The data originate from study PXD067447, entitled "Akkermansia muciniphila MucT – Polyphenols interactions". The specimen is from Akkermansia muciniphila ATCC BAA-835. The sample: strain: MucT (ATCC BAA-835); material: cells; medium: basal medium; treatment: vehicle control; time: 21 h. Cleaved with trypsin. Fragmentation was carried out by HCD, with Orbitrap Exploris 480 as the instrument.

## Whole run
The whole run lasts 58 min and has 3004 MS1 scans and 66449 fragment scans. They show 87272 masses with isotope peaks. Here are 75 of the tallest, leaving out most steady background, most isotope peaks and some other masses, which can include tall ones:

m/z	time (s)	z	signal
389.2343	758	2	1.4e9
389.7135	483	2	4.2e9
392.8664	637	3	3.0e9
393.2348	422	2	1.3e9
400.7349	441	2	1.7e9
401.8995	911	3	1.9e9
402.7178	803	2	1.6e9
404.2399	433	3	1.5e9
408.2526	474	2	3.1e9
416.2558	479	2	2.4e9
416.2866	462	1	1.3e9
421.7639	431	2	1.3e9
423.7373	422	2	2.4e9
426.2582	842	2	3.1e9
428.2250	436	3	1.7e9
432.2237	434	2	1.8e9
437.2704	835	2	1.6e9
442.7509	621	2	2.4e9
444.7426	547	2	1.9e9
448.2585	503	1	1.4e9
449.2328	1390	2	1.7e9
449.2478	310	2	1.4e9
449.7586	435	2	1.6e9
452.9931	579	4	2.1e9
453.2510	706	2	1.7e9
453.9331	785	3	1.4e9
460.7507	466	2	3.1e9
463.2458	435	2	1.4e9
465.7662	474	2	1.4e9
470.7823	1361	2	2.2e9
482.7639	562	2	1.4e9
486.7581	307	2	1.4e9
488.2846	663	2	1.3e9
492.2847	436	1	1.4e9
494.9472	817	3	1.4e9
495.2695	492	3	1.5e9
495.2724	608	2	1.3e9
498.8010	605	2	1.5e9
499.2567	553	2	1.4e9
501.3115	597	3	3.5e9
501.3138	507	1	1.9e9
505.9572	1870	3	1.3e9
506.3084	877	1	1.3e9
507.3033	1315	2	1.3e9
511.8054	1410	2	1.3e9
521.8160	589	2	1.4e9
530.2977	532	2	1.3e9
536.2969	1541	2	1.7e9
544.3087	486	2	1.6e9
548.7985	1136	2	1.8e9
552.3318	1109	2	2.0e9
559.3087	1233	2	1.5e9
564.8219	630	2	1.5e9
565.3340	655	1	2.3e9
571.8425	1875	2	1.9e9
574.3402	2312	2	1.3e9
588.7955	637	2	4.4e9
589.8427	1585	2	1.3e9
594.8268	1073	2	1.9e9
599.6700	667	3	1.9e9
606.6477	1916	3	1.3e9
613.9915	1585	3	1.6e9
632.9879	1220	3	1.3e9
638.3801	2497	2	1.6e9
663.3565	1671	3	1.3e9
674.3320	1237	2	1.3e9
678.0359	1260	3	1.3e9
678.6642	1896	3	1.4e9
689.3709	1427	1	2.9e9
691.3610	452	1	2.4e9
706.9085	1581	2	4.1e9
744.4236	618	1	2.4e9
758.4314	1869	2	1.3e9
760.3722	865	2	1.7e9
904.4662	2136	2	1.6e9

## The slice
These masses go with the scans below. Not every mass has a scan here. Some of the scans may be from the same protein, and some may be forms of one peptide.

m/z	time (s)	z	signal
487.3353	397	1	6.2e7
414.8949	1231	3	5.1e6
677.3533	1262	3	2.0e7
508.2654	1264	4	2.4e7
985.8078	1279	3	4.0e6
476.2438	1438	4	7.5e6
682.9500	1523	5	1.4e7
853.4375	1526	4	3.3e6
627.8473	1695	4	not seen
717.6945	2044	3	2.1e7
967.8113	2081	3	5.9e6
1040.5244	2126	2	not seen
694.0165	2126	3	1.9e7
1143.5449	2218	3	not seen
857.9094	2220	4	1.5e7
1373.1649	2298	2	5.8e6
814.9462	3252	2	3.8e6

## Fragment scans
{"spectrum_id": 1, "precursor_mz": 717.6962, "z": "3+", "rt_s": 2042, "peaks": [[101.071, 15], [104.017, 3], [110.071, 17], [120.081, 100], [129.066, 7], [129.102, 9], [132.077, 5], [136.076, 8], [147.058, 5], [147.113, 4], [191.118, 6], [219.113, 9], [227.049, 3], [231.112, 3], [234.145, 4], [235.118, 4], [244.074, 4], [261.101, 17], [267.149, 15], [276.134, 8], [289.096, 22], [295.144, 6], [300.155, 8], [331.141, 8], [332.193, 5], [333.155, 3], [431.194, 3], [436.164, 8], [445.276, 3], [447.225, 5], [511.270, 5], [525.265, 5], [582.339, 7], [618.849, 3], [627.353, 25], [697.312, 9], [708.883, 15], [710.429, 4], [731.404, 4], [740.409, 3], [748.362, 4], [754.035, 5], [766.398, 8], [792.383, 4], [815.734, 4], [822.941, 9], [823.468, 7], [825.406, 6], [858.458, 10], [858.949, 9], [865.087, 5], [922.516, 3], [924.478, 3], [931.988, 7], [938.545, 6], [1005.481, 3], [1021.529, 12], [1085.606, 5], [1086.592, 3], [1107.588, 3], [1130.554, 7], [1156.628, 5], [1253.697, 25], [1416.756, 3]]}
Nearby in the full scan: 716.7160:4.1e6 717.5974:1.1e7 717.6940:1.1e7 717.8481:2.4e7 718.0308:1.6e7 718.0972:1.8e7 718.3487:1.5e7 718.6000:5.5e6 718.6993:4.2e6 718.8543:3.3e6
Peaks accounted for: {"y1 +K": 147.113, "y3 +GQ": 332.193, "y4 +L": 445.276, "y5 +H": 582.339, "y6 +K": 710.429, "y8 +DI": 938.545, "y9 +F": 1085.606, "y11 +PA": 1253.697, "y11^2+": 627.353, "y12 +Y": 1416.756, "y12^2+": 708.883, "y13^2+ +D": 766.398, "y14^2+ +L": 822.941, "y15^2+ +A": 858.458, "y16^2+ +F": 931.988, "b2 +NC(+71.04)": 289.096, "b3 +F": 436.164, "y1-H2O": 129.102, "a2": 261.101, "int FA-CO": 191.118, "int FA": 219.113, "int ALD": 300.155, "int PAFD": 431.194, "int FALD": 447.225, "immonium Q": 101.071, "immonium H": 110.071, "immonium F": 120.081, "immonium Y": 136.076}
Peptide call: NC(+71.04)FALDYPAFDIKHLGQK
Chance of being right: 0.75

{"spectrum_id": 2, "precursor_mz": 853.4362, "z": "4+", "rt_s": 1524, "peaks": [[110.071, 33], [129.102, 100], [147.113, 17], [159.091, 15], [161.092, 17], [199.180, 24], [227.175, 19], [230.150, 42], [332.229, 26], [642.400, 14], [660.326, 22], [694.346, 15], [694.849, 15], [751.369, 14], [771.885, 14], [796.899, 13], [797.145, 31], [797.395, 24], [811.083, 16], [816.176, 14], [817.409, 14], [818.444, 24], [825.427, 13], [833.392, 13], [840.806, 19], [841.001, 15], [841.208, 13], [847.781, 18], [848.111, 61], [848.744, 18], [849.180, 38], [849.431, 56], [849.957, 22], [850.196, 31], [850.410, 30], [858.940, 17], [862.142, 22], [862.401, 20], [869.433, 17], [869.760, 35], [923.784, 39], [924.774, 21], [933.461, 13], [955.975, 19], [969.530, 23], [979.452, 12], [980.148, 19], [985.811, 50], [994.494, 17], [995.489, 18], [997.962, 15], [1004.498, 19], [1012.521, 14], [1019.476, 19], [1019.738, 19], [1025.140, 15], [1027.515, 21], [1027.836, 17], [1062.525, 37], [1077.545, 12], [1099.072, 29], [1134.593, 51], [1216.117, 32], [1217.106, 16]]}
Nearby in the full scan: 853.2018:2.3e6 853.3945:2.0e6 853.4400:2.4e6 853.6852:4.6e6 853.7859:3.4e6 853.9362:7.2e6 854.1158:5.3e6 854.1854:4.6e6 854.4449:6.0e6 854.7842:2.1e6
Peaks accounted for: {"y1 +K": 147.113, "y3 +GK": 332.229, "y12^2+": 660.326, "y16^2+": 858.940, "y18^2+ +GH": 955.975, "y19^2+ +L": 1012.521, "y24^3+": 850.410, "y25^3+ +G": 869.433, "y26^3+ +Y": 923.784, "y27^3+ +W": 985.811, "b2 +LL": 227.175, "b5 +TKW": 642.400, "b12^2+": 694.346, "y1-H2O": 129.102, "y8-NH3": 817.409, "a2": 199.180, "precursor-NH3^4+": 849.180, "immonium H": 110.071, "immonium W": 159.091, "b12^2+ isotope": 694.849, "precursor-NH3^4+ isotope": 849.431, "y25^3+ isotope": 869.760}
Peptide call: LLTKWYGGMAHELGHGLNLPHNHQTASDGKK
Chance of being right: 0.90

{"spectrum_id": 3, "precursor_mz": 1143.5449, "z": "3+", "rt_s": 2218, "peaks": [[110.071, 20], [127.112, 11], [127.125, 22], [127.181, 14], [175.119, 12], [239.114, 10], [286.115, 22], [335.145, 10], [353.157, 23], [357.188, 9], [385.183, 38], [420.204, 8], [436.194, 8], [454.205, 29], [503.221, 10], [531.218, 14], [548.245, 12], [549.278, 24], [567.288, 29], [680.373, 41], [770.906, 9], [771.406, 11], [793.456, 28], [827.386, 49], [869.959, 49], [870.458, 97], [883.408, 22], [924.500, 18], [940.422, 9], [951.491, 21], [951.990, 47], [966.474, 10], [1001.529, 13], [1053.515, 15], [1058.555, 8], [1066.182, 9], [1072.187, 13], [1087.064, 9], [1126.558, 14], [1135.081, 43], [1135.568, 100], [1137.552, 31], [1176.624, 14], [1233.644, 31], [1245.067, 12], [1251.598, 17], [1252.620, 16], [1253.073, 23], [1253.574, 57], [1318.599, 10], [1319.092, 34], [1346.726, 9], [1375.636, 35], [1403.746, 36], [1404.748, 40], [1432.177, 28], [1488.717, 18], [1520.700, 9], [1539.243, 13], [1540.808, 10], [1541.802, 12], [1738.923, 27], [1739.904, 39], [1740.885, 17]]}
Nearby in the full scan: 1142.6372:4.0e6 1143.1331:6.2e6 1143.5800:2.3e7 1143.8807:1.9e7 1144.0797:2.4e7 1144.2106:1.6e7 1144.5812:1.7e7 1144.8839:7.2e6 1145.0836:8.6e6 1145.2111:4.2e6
Peaks accounted for: {"y1 +R": 175.119, "y4 +GMG": 420.204, "y7 +PFY": 827.386, "y11": 1137.552, "y12 +N": 1251.598, "y15 +GPD": 1520.700, "y23^2+": 1253.073, "y24^2+ +M": 1318.599, "b3 +SQH": 353.157, "b4 +T": 454.205, "b5 +L": 567.288, "b6 +I": 680.373, "b7 +I": 793.456, "b8 +M": 924.500, "b3-H2O": 335.145, "b4-H2O": 436.194, "b5-H2O": 549.278, "immonium H": 110.071, "y23^2+ isotope": 1253.574}
Peptide call: SQHTLIIMPTWNDEKNGPDNPGGVPFYGMGR
Chance of being right: 0.90
Looks chimeric with: NGNVYPTHGLGPIAQYMNLAR (2+, m/z 1143.57): b3 286.115, b4 385.183, b5 548.245, b8 883.408, b9 940.422, b10 1053.515, y10 1176.624, y11 1233.644, y12 1346.726, y13 1403.746, y14 1540.808

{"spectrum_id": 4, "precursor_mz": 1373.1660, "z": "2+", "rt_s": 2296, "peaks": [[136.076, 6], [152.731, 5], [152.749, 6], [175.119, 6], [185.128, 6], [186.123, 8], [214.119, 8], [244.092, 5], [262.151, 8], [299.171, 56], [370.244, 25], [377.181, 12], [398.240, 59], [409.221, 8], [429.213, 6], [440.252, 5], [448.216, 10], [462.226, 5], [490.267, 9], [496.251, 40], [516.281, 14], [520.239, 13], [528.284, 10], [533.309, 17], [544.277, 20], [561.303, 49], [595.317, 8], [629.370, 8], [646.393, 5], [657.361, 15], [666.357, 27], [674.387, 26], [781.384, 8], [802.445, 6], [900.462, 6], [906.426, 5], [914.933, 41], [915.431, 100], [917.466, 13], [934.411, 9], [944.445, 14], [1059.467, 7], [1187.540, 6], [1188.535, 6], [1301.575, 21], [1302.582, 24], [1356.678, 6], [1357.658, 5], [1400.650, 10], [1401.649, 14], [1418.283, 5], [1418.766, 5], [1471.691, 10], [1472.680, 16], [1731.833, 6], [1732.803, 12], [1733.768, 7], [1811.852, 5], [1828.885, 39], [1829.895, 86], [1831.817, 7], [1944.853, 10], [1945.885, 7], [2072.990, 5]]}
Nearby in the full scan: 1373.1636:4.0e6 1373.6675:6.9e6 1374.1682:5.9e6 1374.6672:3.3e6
Peaks accounted for: {"y1 +R": 175.119, "y2 +S": 262.151, "y3 +F": 409.221, "y4 +S": 496.251, "y5 +V": 595.317, "y6 +A": 666.357, "y7 +D": 781.384, "y8 +Y": 944.445, "y9 +D": 1059.467, "y10 +Q": 1187.540, "y11 +N": 1301.575, "y12 +V": 1400.650, "y13 +A": 1471.691, "y16^2+ +PPY": 914.933, "b2 +AL": 185.128, "b3 +N": 299.171, "b4 +V": 398.240, "b5 +Y": 561.303, "b6 +I": 674.387, "b7 +Q": 802.445, "b8 +D": 917.466, "y16-NH3^2+": 906.426, "b5-NH3": 544.277, "b6-NH3": 657.361, "a4": 370.244, "a5": 533.309, "a6": 646.393, "int NV-CO": 186.123, "int NV": 214.119, "int QD": 244.092, "int NVY": 377.181, "int PPYA": 429.213, "int YAVN": 448.216, "int LNVY": 490.267, "int YIQD": 520.239, "int PPYAV": 528.284, "immonium Y": 136.076, "y10 isotope": 1188.535, "y11 isotope": 1302.582, "y12 isotope": 1401.649}
Peptide call: ALNVYIQDPPYAVNQDYDAVSFSR
Chance of being right: 0.99

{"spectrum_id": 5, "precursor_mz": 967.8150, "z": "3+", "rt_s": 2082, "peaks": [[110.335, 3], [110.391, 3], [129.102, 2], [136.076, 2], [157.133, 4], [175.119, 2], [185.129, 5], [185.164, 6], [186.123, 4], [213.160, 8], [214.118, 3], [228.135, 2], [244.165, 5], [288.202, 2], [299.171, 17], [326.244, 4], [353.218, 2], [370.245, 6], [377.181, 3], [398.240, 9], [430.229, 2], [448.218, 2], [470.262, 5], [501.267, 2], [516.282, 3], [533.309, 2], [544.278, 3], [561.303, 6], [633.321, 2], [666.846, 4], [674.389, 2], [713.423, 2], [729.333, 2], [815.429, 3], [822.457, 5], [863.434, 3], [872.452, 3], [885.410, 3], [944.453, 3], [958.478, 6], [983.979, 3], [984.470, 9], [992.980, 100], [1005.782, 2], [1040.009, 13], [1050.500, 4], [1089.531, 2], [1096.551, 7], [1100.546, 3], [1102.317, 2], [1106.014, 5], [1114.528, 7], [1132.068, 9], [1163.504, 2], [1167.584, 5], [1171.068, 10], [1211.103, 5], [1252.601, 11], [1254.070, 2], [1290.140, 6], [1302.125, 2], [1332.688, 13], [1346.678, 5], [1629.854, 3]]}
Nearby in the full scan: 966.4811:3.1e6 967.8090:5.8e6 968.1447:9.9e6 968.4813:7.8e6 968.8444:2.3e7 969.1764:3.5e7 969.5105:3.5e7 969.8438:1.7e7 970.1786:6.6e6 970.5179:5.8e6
Compared with scan 4, this peptide measures about 156.11 Da heavier. Shared peaks include that scan's b2, b3, b4, b5, b6 and y1. Shifted by that mass, divided by the ion's charge: that scan's y6 to 822.457 (y7 here), y8 to 1100.546 (y9 here), y16^2+ to 992.980 (y17^2+ here).
Peaks accounted for: {"y1 +R": 175.119, "y7": 822.457, "y9 +YD": 1100.546, "y16^2+": 944.453, "y17^2+ +P": 992.980, "y18^2+ +D": 1050.500, "y19^2+ +Q": 1114.528, "y20^2+ +I": 1171.068, "y21^2+ +Y": 1252.601, "y22^2+ +V": 1302.125, "b2 +AL": 185.129, "b3 +N": 299.171, "b4 +V": 398.240, "b5 +Y": 561.303, "b6 +I": 674.389, "y17-H2O^2+": 983.979, "y17-NH3^2+": 984.470, "y19-NH3^2+": 1106.014, "b5-NH3": 544.278, "a2": 157.133, "a4": 370.245, "a5": 533.309, "int NV-CO": 186.123, "int NV": 214.118, "int LN": 228.135, "int NVY": 377.181, "int YAVN": 448.218, "immonium Y": 136.076}
Peptide call: ALNVYIQDPPYAVNQDYDAVSFSRR
Chance of being right: 0.99

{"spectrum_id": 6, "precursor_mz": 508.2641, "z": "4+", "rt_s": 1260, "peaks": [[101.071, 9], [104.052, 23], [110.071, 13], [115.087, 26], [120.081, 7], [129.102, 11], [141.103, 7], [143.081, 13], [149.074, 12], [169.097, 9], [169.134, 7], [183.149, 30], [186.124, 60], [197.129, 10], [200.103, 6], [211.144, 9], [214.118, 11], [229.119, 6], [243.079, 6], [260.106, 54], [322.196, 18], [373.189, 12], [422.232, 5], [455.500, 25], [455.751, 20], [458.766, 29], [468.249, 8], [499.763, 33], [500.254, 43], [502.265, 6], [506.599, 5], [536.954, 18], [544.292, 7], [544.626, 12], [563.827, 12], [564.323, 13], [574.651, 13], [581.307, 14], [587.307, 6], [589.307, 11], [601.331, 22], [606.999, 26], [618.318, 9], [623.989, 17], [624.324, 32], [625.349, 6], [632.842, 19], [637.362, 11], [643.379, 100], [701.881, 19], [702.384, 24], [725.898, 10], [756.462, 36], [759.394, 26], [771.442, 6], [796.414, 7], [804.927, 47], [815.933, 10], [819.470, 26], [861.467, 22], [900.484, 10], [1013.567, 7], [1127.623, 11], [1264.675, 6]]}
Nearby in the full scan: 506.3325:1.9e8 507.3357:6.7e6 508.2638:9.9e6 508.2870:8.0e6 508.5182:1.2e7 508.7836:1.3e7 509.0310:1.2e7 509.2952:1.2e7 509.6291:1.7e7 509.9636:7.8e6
Peaks accounted for: {"y5": 643.379, "y5^2+": 322.196, "y9^2+": 563.827, "y10^2+ +F": 637.362, "y11^2+ +E": 701.881, "y11^3+": 468.249, "y12^2+ +D": 759.394, "y12^3+": 506.599, "y13^2+ +L": 815.933, "y13^3+": 544.292, "y14^3+ +E": 587.307, "b2 +AA": 143.081, "y1-H2O": 129.102, "a2": 115.087, "immonium Q": 101.071, "immonium H": 110.071, "immonium F": 120.081, "y13^3+ isotope": 544.626, "y11^2+ isotope": 702.384}
Peptide call: AAQELDEFFKAHPDRKK
Chance of being right: 0.90

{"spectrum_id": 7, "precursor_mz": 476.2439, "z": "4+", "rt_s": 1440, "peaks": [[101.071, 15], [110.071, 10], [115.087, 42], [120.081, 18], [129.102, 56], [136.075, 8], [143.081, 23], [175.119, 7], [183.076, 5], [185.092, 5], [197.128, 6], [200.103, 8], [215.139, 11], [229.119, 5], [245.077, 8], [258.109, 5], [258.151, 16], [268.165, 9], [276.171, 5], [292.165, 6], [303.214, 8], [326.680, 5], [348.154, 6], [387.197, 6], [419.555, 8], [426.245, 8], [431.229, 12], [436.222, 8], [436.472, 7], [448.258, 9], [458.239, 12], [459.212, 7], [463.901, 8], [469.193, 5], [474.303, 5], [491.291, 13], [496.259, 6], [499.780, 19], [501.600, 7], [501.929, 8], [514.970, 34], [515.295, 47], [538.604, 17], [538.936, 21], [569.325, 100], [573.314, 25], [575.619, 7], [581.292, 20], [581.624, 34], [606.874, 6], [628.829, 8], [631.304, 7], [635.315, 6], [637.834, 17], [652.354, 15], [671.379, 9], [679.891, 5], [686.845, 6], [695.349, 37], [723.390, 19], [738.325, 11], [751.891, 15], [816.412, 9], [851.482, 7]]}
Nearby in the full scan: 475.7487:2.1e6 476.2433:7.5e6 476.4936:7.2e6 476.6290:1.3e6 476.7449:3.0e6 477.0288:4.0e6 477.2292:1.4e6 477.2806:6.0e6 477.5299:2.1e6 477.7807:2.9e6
Compared with scan 6, the neutral mass is about 128.08 Da lighter. The peaks in common include that scan's b2. Moved by the same mass, divided by the ion's charge: that scan's y5 to 515.295 (y4 here), y5^2+ to 258.151 (y4^2+ here), y9^2+ to 499.780 (y8^2+ here), y10^2+ to 573.314 (y9^2+ here), y11^2+ to 637.834 (y10^2+ here).
Peaks accounted for: {"y2 +RK": 303.214, "y4 +PD": 515.295, "y4^2+": 258.151, "y5 +H": 652.354, "y5^2+": 326.680, "y6 +A": 723.390, "y7 +K": 851.482, "y7^2+": 426.245, "y8^2+ +F": 499.780, "y9^2+ +F": 573.314, "y10^2+ +E": 637.834, "y11^2+ +D": 695.349, "y11^3+": 463.901, "y12^2+ +L": 751.891, "y12^3+": 501.600, "y13^2+ +E": 816.412, "b2 +AA": 143.081, "y1-H2O": 129.102, "y10-H2O^2+": 628.829, "a2": 115.087, "int AQ": 200.103, "int LD": 229.119, "int DE": 245.077, "int QE": 258.109, "int FK": 276.171, "immonium Q": 101.071, "immonium H": 110.071, "immonium F": 120.081, "y12^3+ isotope": 501.929}
Peptide call: AAQELDEFFKAHPDRK
Chance of being right: 0.99

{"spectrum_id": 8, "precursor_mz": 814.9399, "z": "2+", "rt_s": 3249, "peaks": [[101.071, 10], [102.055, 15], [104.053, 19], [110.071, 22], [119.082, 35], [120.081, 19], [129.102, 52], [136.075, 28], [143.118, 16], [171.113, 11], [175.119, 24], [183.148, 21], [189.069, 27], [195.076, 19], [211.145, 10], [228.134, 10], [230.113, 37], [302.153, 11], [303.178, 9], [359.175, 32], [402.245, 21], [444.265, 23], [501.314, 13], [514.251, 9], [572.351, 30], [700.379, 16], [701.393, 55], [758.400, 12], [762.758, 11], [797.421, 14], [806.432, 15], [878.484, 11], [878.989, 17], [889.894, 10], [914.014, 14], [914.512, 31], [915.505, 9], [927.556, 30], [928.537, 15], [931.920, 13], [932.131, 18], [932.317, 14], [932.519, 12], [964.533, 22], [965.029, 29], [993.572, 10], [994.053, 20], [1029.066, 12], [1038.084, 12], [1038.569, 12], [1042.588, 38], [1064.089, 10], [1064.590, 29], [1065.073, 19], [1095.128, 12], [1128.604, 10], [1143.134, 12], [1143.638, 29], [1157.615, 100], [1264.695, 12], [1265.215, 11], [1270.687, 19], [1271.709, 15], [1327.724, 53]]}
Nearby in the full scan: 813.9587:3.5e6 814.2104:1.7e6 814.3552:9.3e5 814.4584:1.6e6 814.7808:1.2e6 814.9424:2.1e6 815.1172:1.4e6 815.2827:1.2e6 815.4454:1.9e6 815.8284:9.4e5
Peaks accounted for: {"y1 +R": 175.119, "y2 +Q": 303.178, "y3 +V": 402.245, "y4 +V": 501.314, "y5 +A": 572.351, "y6 +E": 701.393, "y8 +IL": 927.556, "y9 +D": 1042.588, "y10 +D": 1157.615, "y11 +I": 1270.687, "y12 +G": 1327.724, "b2 +MG": 189.069, "b3 +I": 302.153, "b4 +G": 359.175, "int GIG": 228.134, "immonium Q": 101.071, "immonium E": 102.055, "immonium M": 104.053}
Peptide call: MGIGIDDILEAVVQR
Chance of being right: 0.99

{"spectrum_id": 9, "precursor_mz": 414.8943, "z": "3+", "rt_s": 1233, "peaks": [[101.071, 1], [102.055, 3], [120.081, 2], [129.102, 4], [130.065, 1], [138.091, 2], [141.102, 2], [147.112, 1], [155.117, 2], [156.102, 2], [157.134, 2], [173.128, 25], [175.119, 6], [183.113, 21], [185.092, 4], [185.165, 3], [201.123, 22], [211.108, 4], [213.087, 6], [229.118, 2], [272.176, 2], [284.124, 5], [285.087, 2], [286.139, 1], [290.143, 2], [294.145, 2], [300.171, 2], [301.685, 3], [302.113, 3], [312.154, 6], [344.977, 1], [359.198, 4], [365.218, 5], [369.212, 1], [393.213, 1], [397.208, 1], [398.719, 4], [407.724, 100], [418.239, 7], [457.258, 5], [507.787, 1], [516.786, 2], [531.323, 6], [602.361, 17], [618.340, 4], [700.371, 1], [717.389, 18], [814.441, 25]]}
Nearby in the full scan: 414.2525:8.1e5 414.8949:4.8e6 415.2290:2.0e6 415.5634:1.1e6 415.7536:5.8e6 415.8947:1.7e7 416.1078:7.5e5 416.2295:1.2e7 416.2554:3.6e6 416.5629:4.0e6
Peaks accounted for: {"y1 +R": 175.119, "y2 +D": 290.143, "y3 +K": 418.239, "y4 +L": 531.323, "y5 +A": 602.361, "y5^2+": 301.685, "y6 +D": 717.389, "y6^2+": 359.198, "y7 +P": 814.441, "y7^2+": 407.724, "y8^2+ +V": 457.258, "y9^2+ +T": 507.787, "b2 +EV": 229.118, "y7-H2O^2+": 398.719, "b2-H2O": 211.108, "b3-H2O": 312.154, "a1": 102.055, "a2": 201.123, "int PD-CO": 185.092, "int PD": 213.087, "int PDA": 284.124, "int PDAL": 397.208}
Peptide call: EVTVPDALKDR
Chance of being right: 0.99

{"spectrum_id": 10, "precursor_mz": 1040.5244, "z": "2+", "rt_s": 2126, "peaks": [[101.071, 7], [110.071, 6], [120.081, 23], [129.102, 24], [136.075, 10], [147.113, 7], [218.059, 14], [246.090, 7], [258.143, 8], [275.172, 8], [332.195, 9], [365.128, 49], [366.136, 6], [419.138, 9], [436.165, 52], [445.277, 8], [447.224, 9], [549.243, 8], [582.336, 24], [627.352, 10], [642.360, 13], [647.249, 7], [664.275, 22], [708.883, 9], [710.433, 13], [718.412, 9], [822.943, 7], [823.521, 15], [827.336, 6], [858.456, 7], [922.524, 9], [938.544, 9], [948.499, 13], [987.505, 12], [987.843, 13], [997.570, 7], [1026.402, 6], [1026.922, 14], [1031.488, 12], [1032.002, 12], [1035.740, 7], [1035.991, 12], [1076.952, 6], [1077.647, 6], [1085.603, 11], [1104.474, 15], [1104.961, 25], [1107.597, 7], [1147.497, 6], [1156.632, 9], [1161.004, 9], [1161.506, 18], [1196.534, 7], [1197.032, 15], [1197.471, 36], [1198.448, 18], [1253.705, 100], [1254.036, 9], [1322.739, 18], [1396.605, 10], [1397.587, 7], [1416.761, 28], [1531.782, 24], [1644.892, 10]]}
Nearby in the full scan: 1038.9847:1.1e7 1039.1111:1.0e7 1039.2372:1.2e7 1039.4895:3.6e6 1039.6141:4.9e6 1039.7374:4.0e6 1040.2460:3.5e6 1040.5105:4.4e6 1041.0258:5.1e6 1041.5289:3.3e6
Peaks accounted for: {"y1 +K": 147.113, "y2 +Q": 275.172, "y3 +G": 332.195, "y4 +L": 445.277, "y5 +H": 582.336, "y6 +K": 710.433, "y7 +I": 823.521, "y8 +D": 938.544, "y9 +F": 1085.603, "y10 +A": 1156.632, "y11 +P": 1253.705, "y11^2+": 627.352, "y12 +Y": 1416.761, "y12^2+": 708.883, "y13 +D": 1531.782, "y14 +L": 1644.892, "y14^2+": 822.943, "y15^2+ +A": 858.456, "b2 +NC": 218.059, "b3 +F": 365.128, "b4 +A": 436.165, "b5 +L": 549.243, "b6 +D": 664.275, "b7 +Y": 827.336, "y1-H2O": 129.102, "y2-NH3": 258.143, "b4-NH3": 419.138, "b6-NH3": 647.249, "precursor-NH3^2+": 1032.002, "int FALD": 447.224, "immonium Q": 101.071, "immonium H": 110.071, "immonium F": 120.081, "immonium Y": 136.075}
Peptide call: NCFALDYPAFDIKHLGQK
Chance of being right: 0.99

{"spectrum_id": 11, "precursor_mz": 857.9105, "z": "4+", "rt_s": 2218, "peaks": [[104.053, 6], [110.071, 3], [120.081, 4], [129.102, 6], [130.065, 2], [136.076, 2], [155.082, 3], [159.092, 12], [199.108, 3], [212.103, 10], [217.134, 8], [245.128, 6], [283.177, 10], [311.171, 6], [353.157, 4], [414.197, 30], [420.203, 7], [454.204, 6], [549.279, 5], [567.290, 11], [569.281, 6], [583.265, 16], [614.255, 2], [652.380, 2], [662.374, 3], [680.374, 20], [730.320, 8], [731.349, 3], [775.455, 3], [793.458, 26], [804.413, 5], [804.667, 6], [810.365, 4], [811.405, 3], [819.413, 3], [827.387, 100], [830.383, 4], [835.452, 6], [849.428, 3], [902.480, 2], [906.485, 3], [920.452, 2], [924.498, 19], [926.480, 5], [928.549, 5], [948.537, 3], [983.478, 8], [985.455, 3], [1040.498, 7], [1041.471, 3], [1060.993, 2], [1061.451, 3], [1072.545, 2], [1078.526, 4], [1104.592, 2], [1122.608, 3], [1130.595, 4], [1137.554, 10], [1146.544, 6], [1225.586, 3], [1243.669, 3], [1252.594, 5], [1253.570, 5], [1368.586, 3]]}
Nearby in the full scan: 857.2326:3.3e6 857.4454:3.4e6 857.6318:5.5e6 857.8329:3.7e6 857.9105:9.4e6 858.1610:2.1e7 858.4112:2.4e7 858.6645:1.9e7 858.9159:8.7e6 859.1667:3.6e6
Same neutral mass as scan 3, in a different charge state and at about the same time. Shared peaks include that scan's b4, b5, b6, b7, b8, y4, y7 and y11.
Peaks accounted for: {"y4": 420.203, "y5 +Y": 583.265, "y7 +PF": 827.387, "y7^2+": 414.197, "y9 +GV": 983.478, "y10 +G": 1040.498, "y11 +P": 1137.554, "y11^2+": 569.281, "b3 +SQH": 353.157, "b4 +T": 454.204, "b5 +L": 567.290, "b6 +I": 680.374, "b7 +I": 793.458, "b8 +M": 924.498, "b10 +PT": 1122.608, "b20^2+": 1146.544, "y7-NH3": 810.365, "b5-H2O": 549.279, "b8-H2O": 906.485, "b10-H2O": 1104.592, "a6": 652.380, "int GP": 155.082, "int PT": 199.108, "int NP": 212.103, "int PF-CO": 217.134, "int PF": 245.128, "int PGGV": 311.171, "int PTWND": 614.255, "immonium M": 104.053, "immonium H": 110.071, "immonium F": 120.081, "immonium Y": 136.076, "immonium W": 159.092}
Peptide call: SQHTLIIMPTWNDEKNGPDNPGGVPFYGMGR
Chance of being right: 0.99

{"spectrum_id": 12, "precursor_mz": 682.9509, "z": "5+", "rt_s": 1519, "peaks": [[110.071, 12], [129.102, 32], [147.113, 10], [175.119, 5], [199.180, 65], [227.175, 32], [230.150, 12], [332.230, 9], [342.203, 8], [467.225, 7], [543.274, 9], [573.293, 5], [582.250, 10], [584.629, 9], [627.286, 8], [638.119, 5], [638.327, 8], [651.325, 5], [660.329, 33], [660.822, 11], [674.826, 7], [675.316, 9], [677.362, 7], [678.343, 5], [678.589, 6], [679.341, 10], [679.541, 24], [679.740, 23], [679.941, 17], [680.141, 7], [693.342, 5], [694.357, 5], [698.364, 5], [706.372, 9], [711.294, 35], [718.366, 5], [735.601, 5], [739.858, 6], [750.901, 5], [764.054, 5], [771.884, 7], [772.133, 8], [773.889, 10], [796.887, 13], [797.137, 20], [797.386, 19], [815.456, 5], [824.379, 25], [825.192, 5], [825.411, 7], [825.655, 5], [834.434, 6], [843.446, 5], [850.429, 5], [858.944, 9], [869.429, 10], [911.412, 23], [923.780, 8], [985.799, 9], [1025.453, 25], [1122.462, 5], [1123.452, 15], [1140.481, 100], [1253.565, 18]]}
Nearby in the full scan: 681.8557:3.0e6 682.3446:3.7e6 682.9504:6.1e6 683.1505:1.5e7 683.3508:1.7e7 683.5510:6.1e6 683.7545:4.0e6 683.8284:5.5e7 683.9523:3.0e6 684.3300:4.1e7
The same neutral mass as scan 2, in a different charge state and at about the same time. Recurring here: scan 2's y1, y3, y12^2+, y16^2+, y24^3+, y25^3+, y26^3+ and y27^3+.
Peaks accounted for: {"y1 +K": 147.113, "y3 +GK": 332.230, "y7": 706.372, "y8 +Q": 834.434, "y10^2+ +NH": 543.274, "y12^2+ +PH": 660.329, "y14^2+ +NL": 773.889, "y16^2+ +GL": 858.944, "y20^3+": 718.366, "y21^3+ +H": 764.054, "y24^3+ +GMA": 850.429, "y25^3+ +G": 869.429, "y26^3+ +Y": 923.780, "y27^3+ +W": 985.799, "b2 +LL": 227.175, "b12^2+": 694.357, "b13^2+ +L": 750.901, "b16^3+ +GHG": 584.629, "y1-H2O": 129.102, "y12-H2O^2+": 651.325, "a2": 199.180, "precursor-H2O^5+": 679.341, "precursor-NH3^5+": 679.541, "immonium H": 110.071, "precursor-NH3^5+ isotope": 679.740, "precursor-NH3^5+ 2nd isotope": 679.941, "precursor-NH3^5+ 3rd isotope": 680.141}
Peptide call: LLTKWYGGMAHELGHGLNLPHNHQTASDGKK
Chance of being right: 0.99
Looks chimeric with: ILDNSIEDYER (2+, m/z 683.83): y1 175.119, b3 342.203, y3 467.225, y4 582.250, y5 711.294, y6 824.379, y7 911.412, y8 1025.453, y9 1140.481, y10 1253.565

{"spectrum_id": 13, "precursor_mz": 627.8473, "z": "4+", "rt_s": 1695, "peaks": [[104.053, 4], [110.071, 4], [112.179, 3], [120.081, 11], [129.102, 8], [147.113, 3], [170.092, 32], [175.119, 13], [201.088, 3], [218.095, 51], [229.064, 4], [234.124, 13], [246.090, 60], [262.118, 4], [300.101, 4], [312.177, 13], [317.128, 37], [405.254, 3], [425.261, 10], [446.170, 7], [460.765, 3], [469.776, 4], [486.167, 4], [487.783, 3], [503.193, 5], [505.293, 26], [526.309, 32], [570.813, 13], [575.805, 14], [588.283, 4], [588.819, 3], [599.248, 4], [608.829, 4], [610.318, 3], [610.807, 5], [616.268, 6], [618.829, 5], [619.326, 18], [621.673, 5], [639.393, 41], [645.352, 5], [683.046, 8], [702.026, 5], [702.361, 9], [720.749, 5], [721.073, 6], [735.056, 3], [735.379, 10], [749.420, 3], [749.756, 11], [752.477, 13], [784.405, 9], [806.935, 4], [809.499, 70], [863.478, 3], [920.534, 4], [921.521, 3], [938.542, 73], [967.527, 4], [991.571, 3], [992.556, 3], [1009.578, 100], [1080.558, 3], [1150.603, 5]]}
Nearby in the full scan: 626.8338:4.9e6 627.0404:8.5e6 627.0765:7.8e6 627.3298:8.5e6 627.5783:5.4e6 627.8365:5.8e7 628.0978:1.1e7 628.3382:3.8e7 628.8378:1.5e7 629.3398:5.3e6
Peaks accounted for: {"y1 +K": 147.113, "y13^2+": 749.420, "y14^2+ +D": 806.935, "y15^2+ +I": 863.478, "y16^3+ +H": 621.673, "y17^2+ +A": 967.527, "y17^3+": 645.352, "y18^3+ +I": 683.046, "y20^3+ +SI": 749.756, "b2 +NF": 262.118, "y1-H2O": 129.102, "a2": 234.124, "immonium H": 110.071, "immonium F": 120.081}
Peptide call: NFSIIAHIDHGKTTLSDRLLEK
Chance of being right: 0.90
Looks chimeric with: NMAEGLLTLHR (2+, m/z 627.84): y1 175.119, b2 246.090, y2 312.177, b3 317.128, y3 425.261, b4 446.170, b5 503.193, y4 526.309, y5 639.393, y6 752.477, y7 809.499, y8 938.542, y9 1009.578

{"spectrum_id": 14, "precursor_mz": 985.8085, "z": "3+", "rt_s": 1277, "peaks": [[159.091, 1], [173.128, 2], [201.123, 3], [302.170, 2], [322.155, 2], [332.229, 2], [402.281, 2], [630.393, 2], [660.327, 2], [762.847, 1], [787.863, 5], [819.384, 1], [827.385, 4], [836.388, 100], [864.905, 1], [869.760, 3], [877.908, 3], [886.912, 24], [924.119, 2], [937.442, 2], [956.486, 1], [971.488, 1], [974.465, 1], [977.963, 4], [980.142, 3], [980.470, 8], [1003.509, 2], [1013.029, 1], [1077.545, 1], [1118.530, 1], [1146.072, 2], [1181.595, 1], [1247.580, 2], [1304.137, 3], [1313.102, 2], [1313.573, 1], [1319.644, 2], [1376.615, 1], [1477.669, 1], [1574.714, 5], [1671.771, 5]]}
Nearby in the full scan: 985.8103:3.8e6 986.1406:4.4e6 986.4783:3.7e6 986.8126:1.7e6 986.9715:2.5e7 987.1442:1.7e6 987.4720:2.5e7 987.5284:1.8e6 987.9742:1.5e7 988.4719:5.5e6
Peaks accounted for: {"y3 +GKK": 332.229, "y9": 971.488, "y12 +PHN": 1319.644, "y12^2+": 660.327, "y19-H2O^2+": 1003.509, "a2": 322.155, "precursor-NH3^3+": 980.142, "immonium W": 159.091, "precursor-NH3^3+ isotope": 980.470}
Peptide call: WYGGMAHELGHGLNLPHNHQTASDGKK
Chance of being right: 0.60

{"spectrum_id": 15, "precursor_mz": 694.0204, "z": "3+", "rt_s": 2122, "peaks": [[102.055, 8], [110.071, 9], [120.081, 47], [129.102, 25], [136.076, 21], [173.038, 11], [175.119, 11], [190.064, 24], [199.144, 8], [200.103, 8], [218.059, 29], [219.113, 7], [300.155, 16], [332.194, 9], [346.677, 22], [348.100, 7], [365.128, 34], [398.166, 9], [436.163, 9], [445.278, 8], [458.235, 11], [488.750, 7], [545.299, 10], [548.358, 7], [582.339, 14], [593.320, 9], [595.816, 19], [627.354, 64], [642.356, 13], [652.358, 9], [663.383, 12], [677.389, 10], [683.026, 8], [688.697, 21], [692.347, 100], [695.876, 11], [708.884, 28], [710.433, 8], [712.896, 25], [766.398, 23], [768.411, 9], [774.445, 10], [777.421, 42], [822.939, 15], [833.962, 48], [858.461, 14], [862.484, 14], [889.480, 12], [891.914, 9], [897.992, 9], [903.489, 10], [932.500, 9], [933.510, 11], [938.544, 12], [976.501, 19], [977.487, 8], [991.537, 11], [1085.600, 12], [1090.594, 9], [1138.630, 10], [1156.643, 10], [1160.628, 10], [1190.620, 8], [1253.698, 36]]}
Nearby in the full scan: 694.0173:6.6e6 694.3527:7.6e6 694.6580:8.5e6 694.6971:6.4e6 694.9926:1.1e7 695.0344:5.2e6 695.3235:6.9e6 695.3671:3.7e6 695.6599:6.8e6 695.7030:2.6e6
The same neutral mass as scan 10, in a different charge state and at about the same time. The peaks in common include that scan's y8, y9, y10, y11, y11^2+, y12^2+, y14^2+ and y15^2+.
Peaks accounted for: {"y3 +GQK": 332.194, "y4 +L": 445.278, "y5 +H": 582.339, "y6 +K": 710.433, "y8 +DI": 938.544, "y9 +F": 1085.600, "y10 +A": 1156.643, "y11 +P": 1253.698, "y11^2+": 627.354, "y12^2+ +Y": 708.884, "y13^2+ +D": 766.398, "y14^2+ +L": 822.939, "y15^2+ +A": 858.461, "b2 +NC": 218.059, "b3 +F": 365.128, "b4 +A": 436.163, "y1-H2O": 129.102, "y10-H2O": 1138.630, "b3-NH3": 348.100, "a2": 190.064, "int FA": 219.113, "int ALD": 300.155, "immonium H": 110.071, "immonium F": 120.081, "immonium Y": 136.076}
Peptide call: NCFALDYPAFDIKHLGQK
Chance of being right: 0.90

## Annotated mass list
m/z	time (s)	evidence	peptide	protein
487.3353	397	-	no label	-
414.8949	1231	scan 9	EVTVPDALKDR	Peptidase M43 pregnancy-associated plasma-A domain-containing protein (B2UR60)
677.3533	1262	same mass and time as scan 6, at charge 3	AAQELDEFFKAHPDRKK	Peptidase M43 pregnancy-associated plasma-A domain-containing protein (B2UR60)
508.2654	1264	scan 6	AAQELDEFFKAHPDRKK	Peptidase M43 pregnancy-associated plasma-A domain-containing protein (B2UR60)
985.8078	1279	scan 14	WYGGMAHELGHGLNLPHNHQTASDGKK (uncertain)	Peptidase M43 pregnancy-associated plasma-A domain-containing protein (B2UR60), if the peptide is right
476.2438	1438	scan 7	AAQELDEFFKAHPDRK	Peptidase M43 pregnancy-associated plasma-A domain-containing protein (B2UR60)
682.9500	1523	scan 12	LLTKWYGGMAHELGHGLNLPHNHQTASDGKK	Peptidase M43 pregnancy-associated plasma-A domain-containing protein (B2UR60)
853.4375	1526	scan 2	LLTKWYGGMAHELGHGLNLPHNHQTASDGKK	Peptidase M43 pregnancy-associated plasma-A domain-containing protein (B2UR60)
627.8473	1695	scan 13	NFSIIAHIDHGKTTLSDRLLEK	lepA
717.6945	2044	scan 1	NC(+71.04)FALDYPAFDIKHLGQK (uncertain)	Peptidase M43 pregnancy-associated plasma-A domain-containing protein (B2UR60), if the peptide is right
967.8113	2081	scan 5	ALNVYIQDPPYAVNQDYDAVSFSRR	Peptidase M43 pregnancy-associated plasma-A domain-containing protein (B2UR60)
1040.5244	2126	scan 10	NCFALDYPAFDIKHLGQK	Peptidase M43 pregnancy-associated plasma-A domain-containing protein (B2UR60)
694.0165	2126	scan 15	NCFALDYPAFDIKHLGQK	Peptidase M43 pregnancy-associated plasma-A domain-containing protein (B2UR60)
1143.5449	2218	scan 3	SQHTLIIMPTWNDEKNGPDNPGGVPFYGMGR	Peptidase M43 pregnancy-associated plasma-A domain-containing protein (B2UR60)
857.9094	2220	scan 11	SQHTLIIMPTWNDEKNGPDNPGGVPFYGMGR	Peptidase M43 pregnancy-associated plasma-A domain-containing protein (B2UR60)
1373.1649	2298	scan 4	ALNVYIQDPPYAVNQDYDAVSFSR	Peptidase M43 pregnancy-associated plasma-A domain-containing protein (B2UR60)
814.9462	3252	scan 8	MGIGIDDILEAVVQR	lepA

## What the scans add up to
- Scans 2, 3, 4, 5, 6, 7, 9, 10, 11, 12 and 15: 8 peptides of Peptidase M43 pregnancy-associated plasma-A domain-containing protein (Amuc_1119, B2UR60). These scans cover residues 25-35, 124-189, 195-225 and 302-326 of its 385 residues. Scans 1 and 14 may belong here too.
- Scans 8 and 13: 2 peptides of Elongation factor 4 (lepA, B2UQX7). These scans cover residues 8-29 and 167-181 of its 599 residues.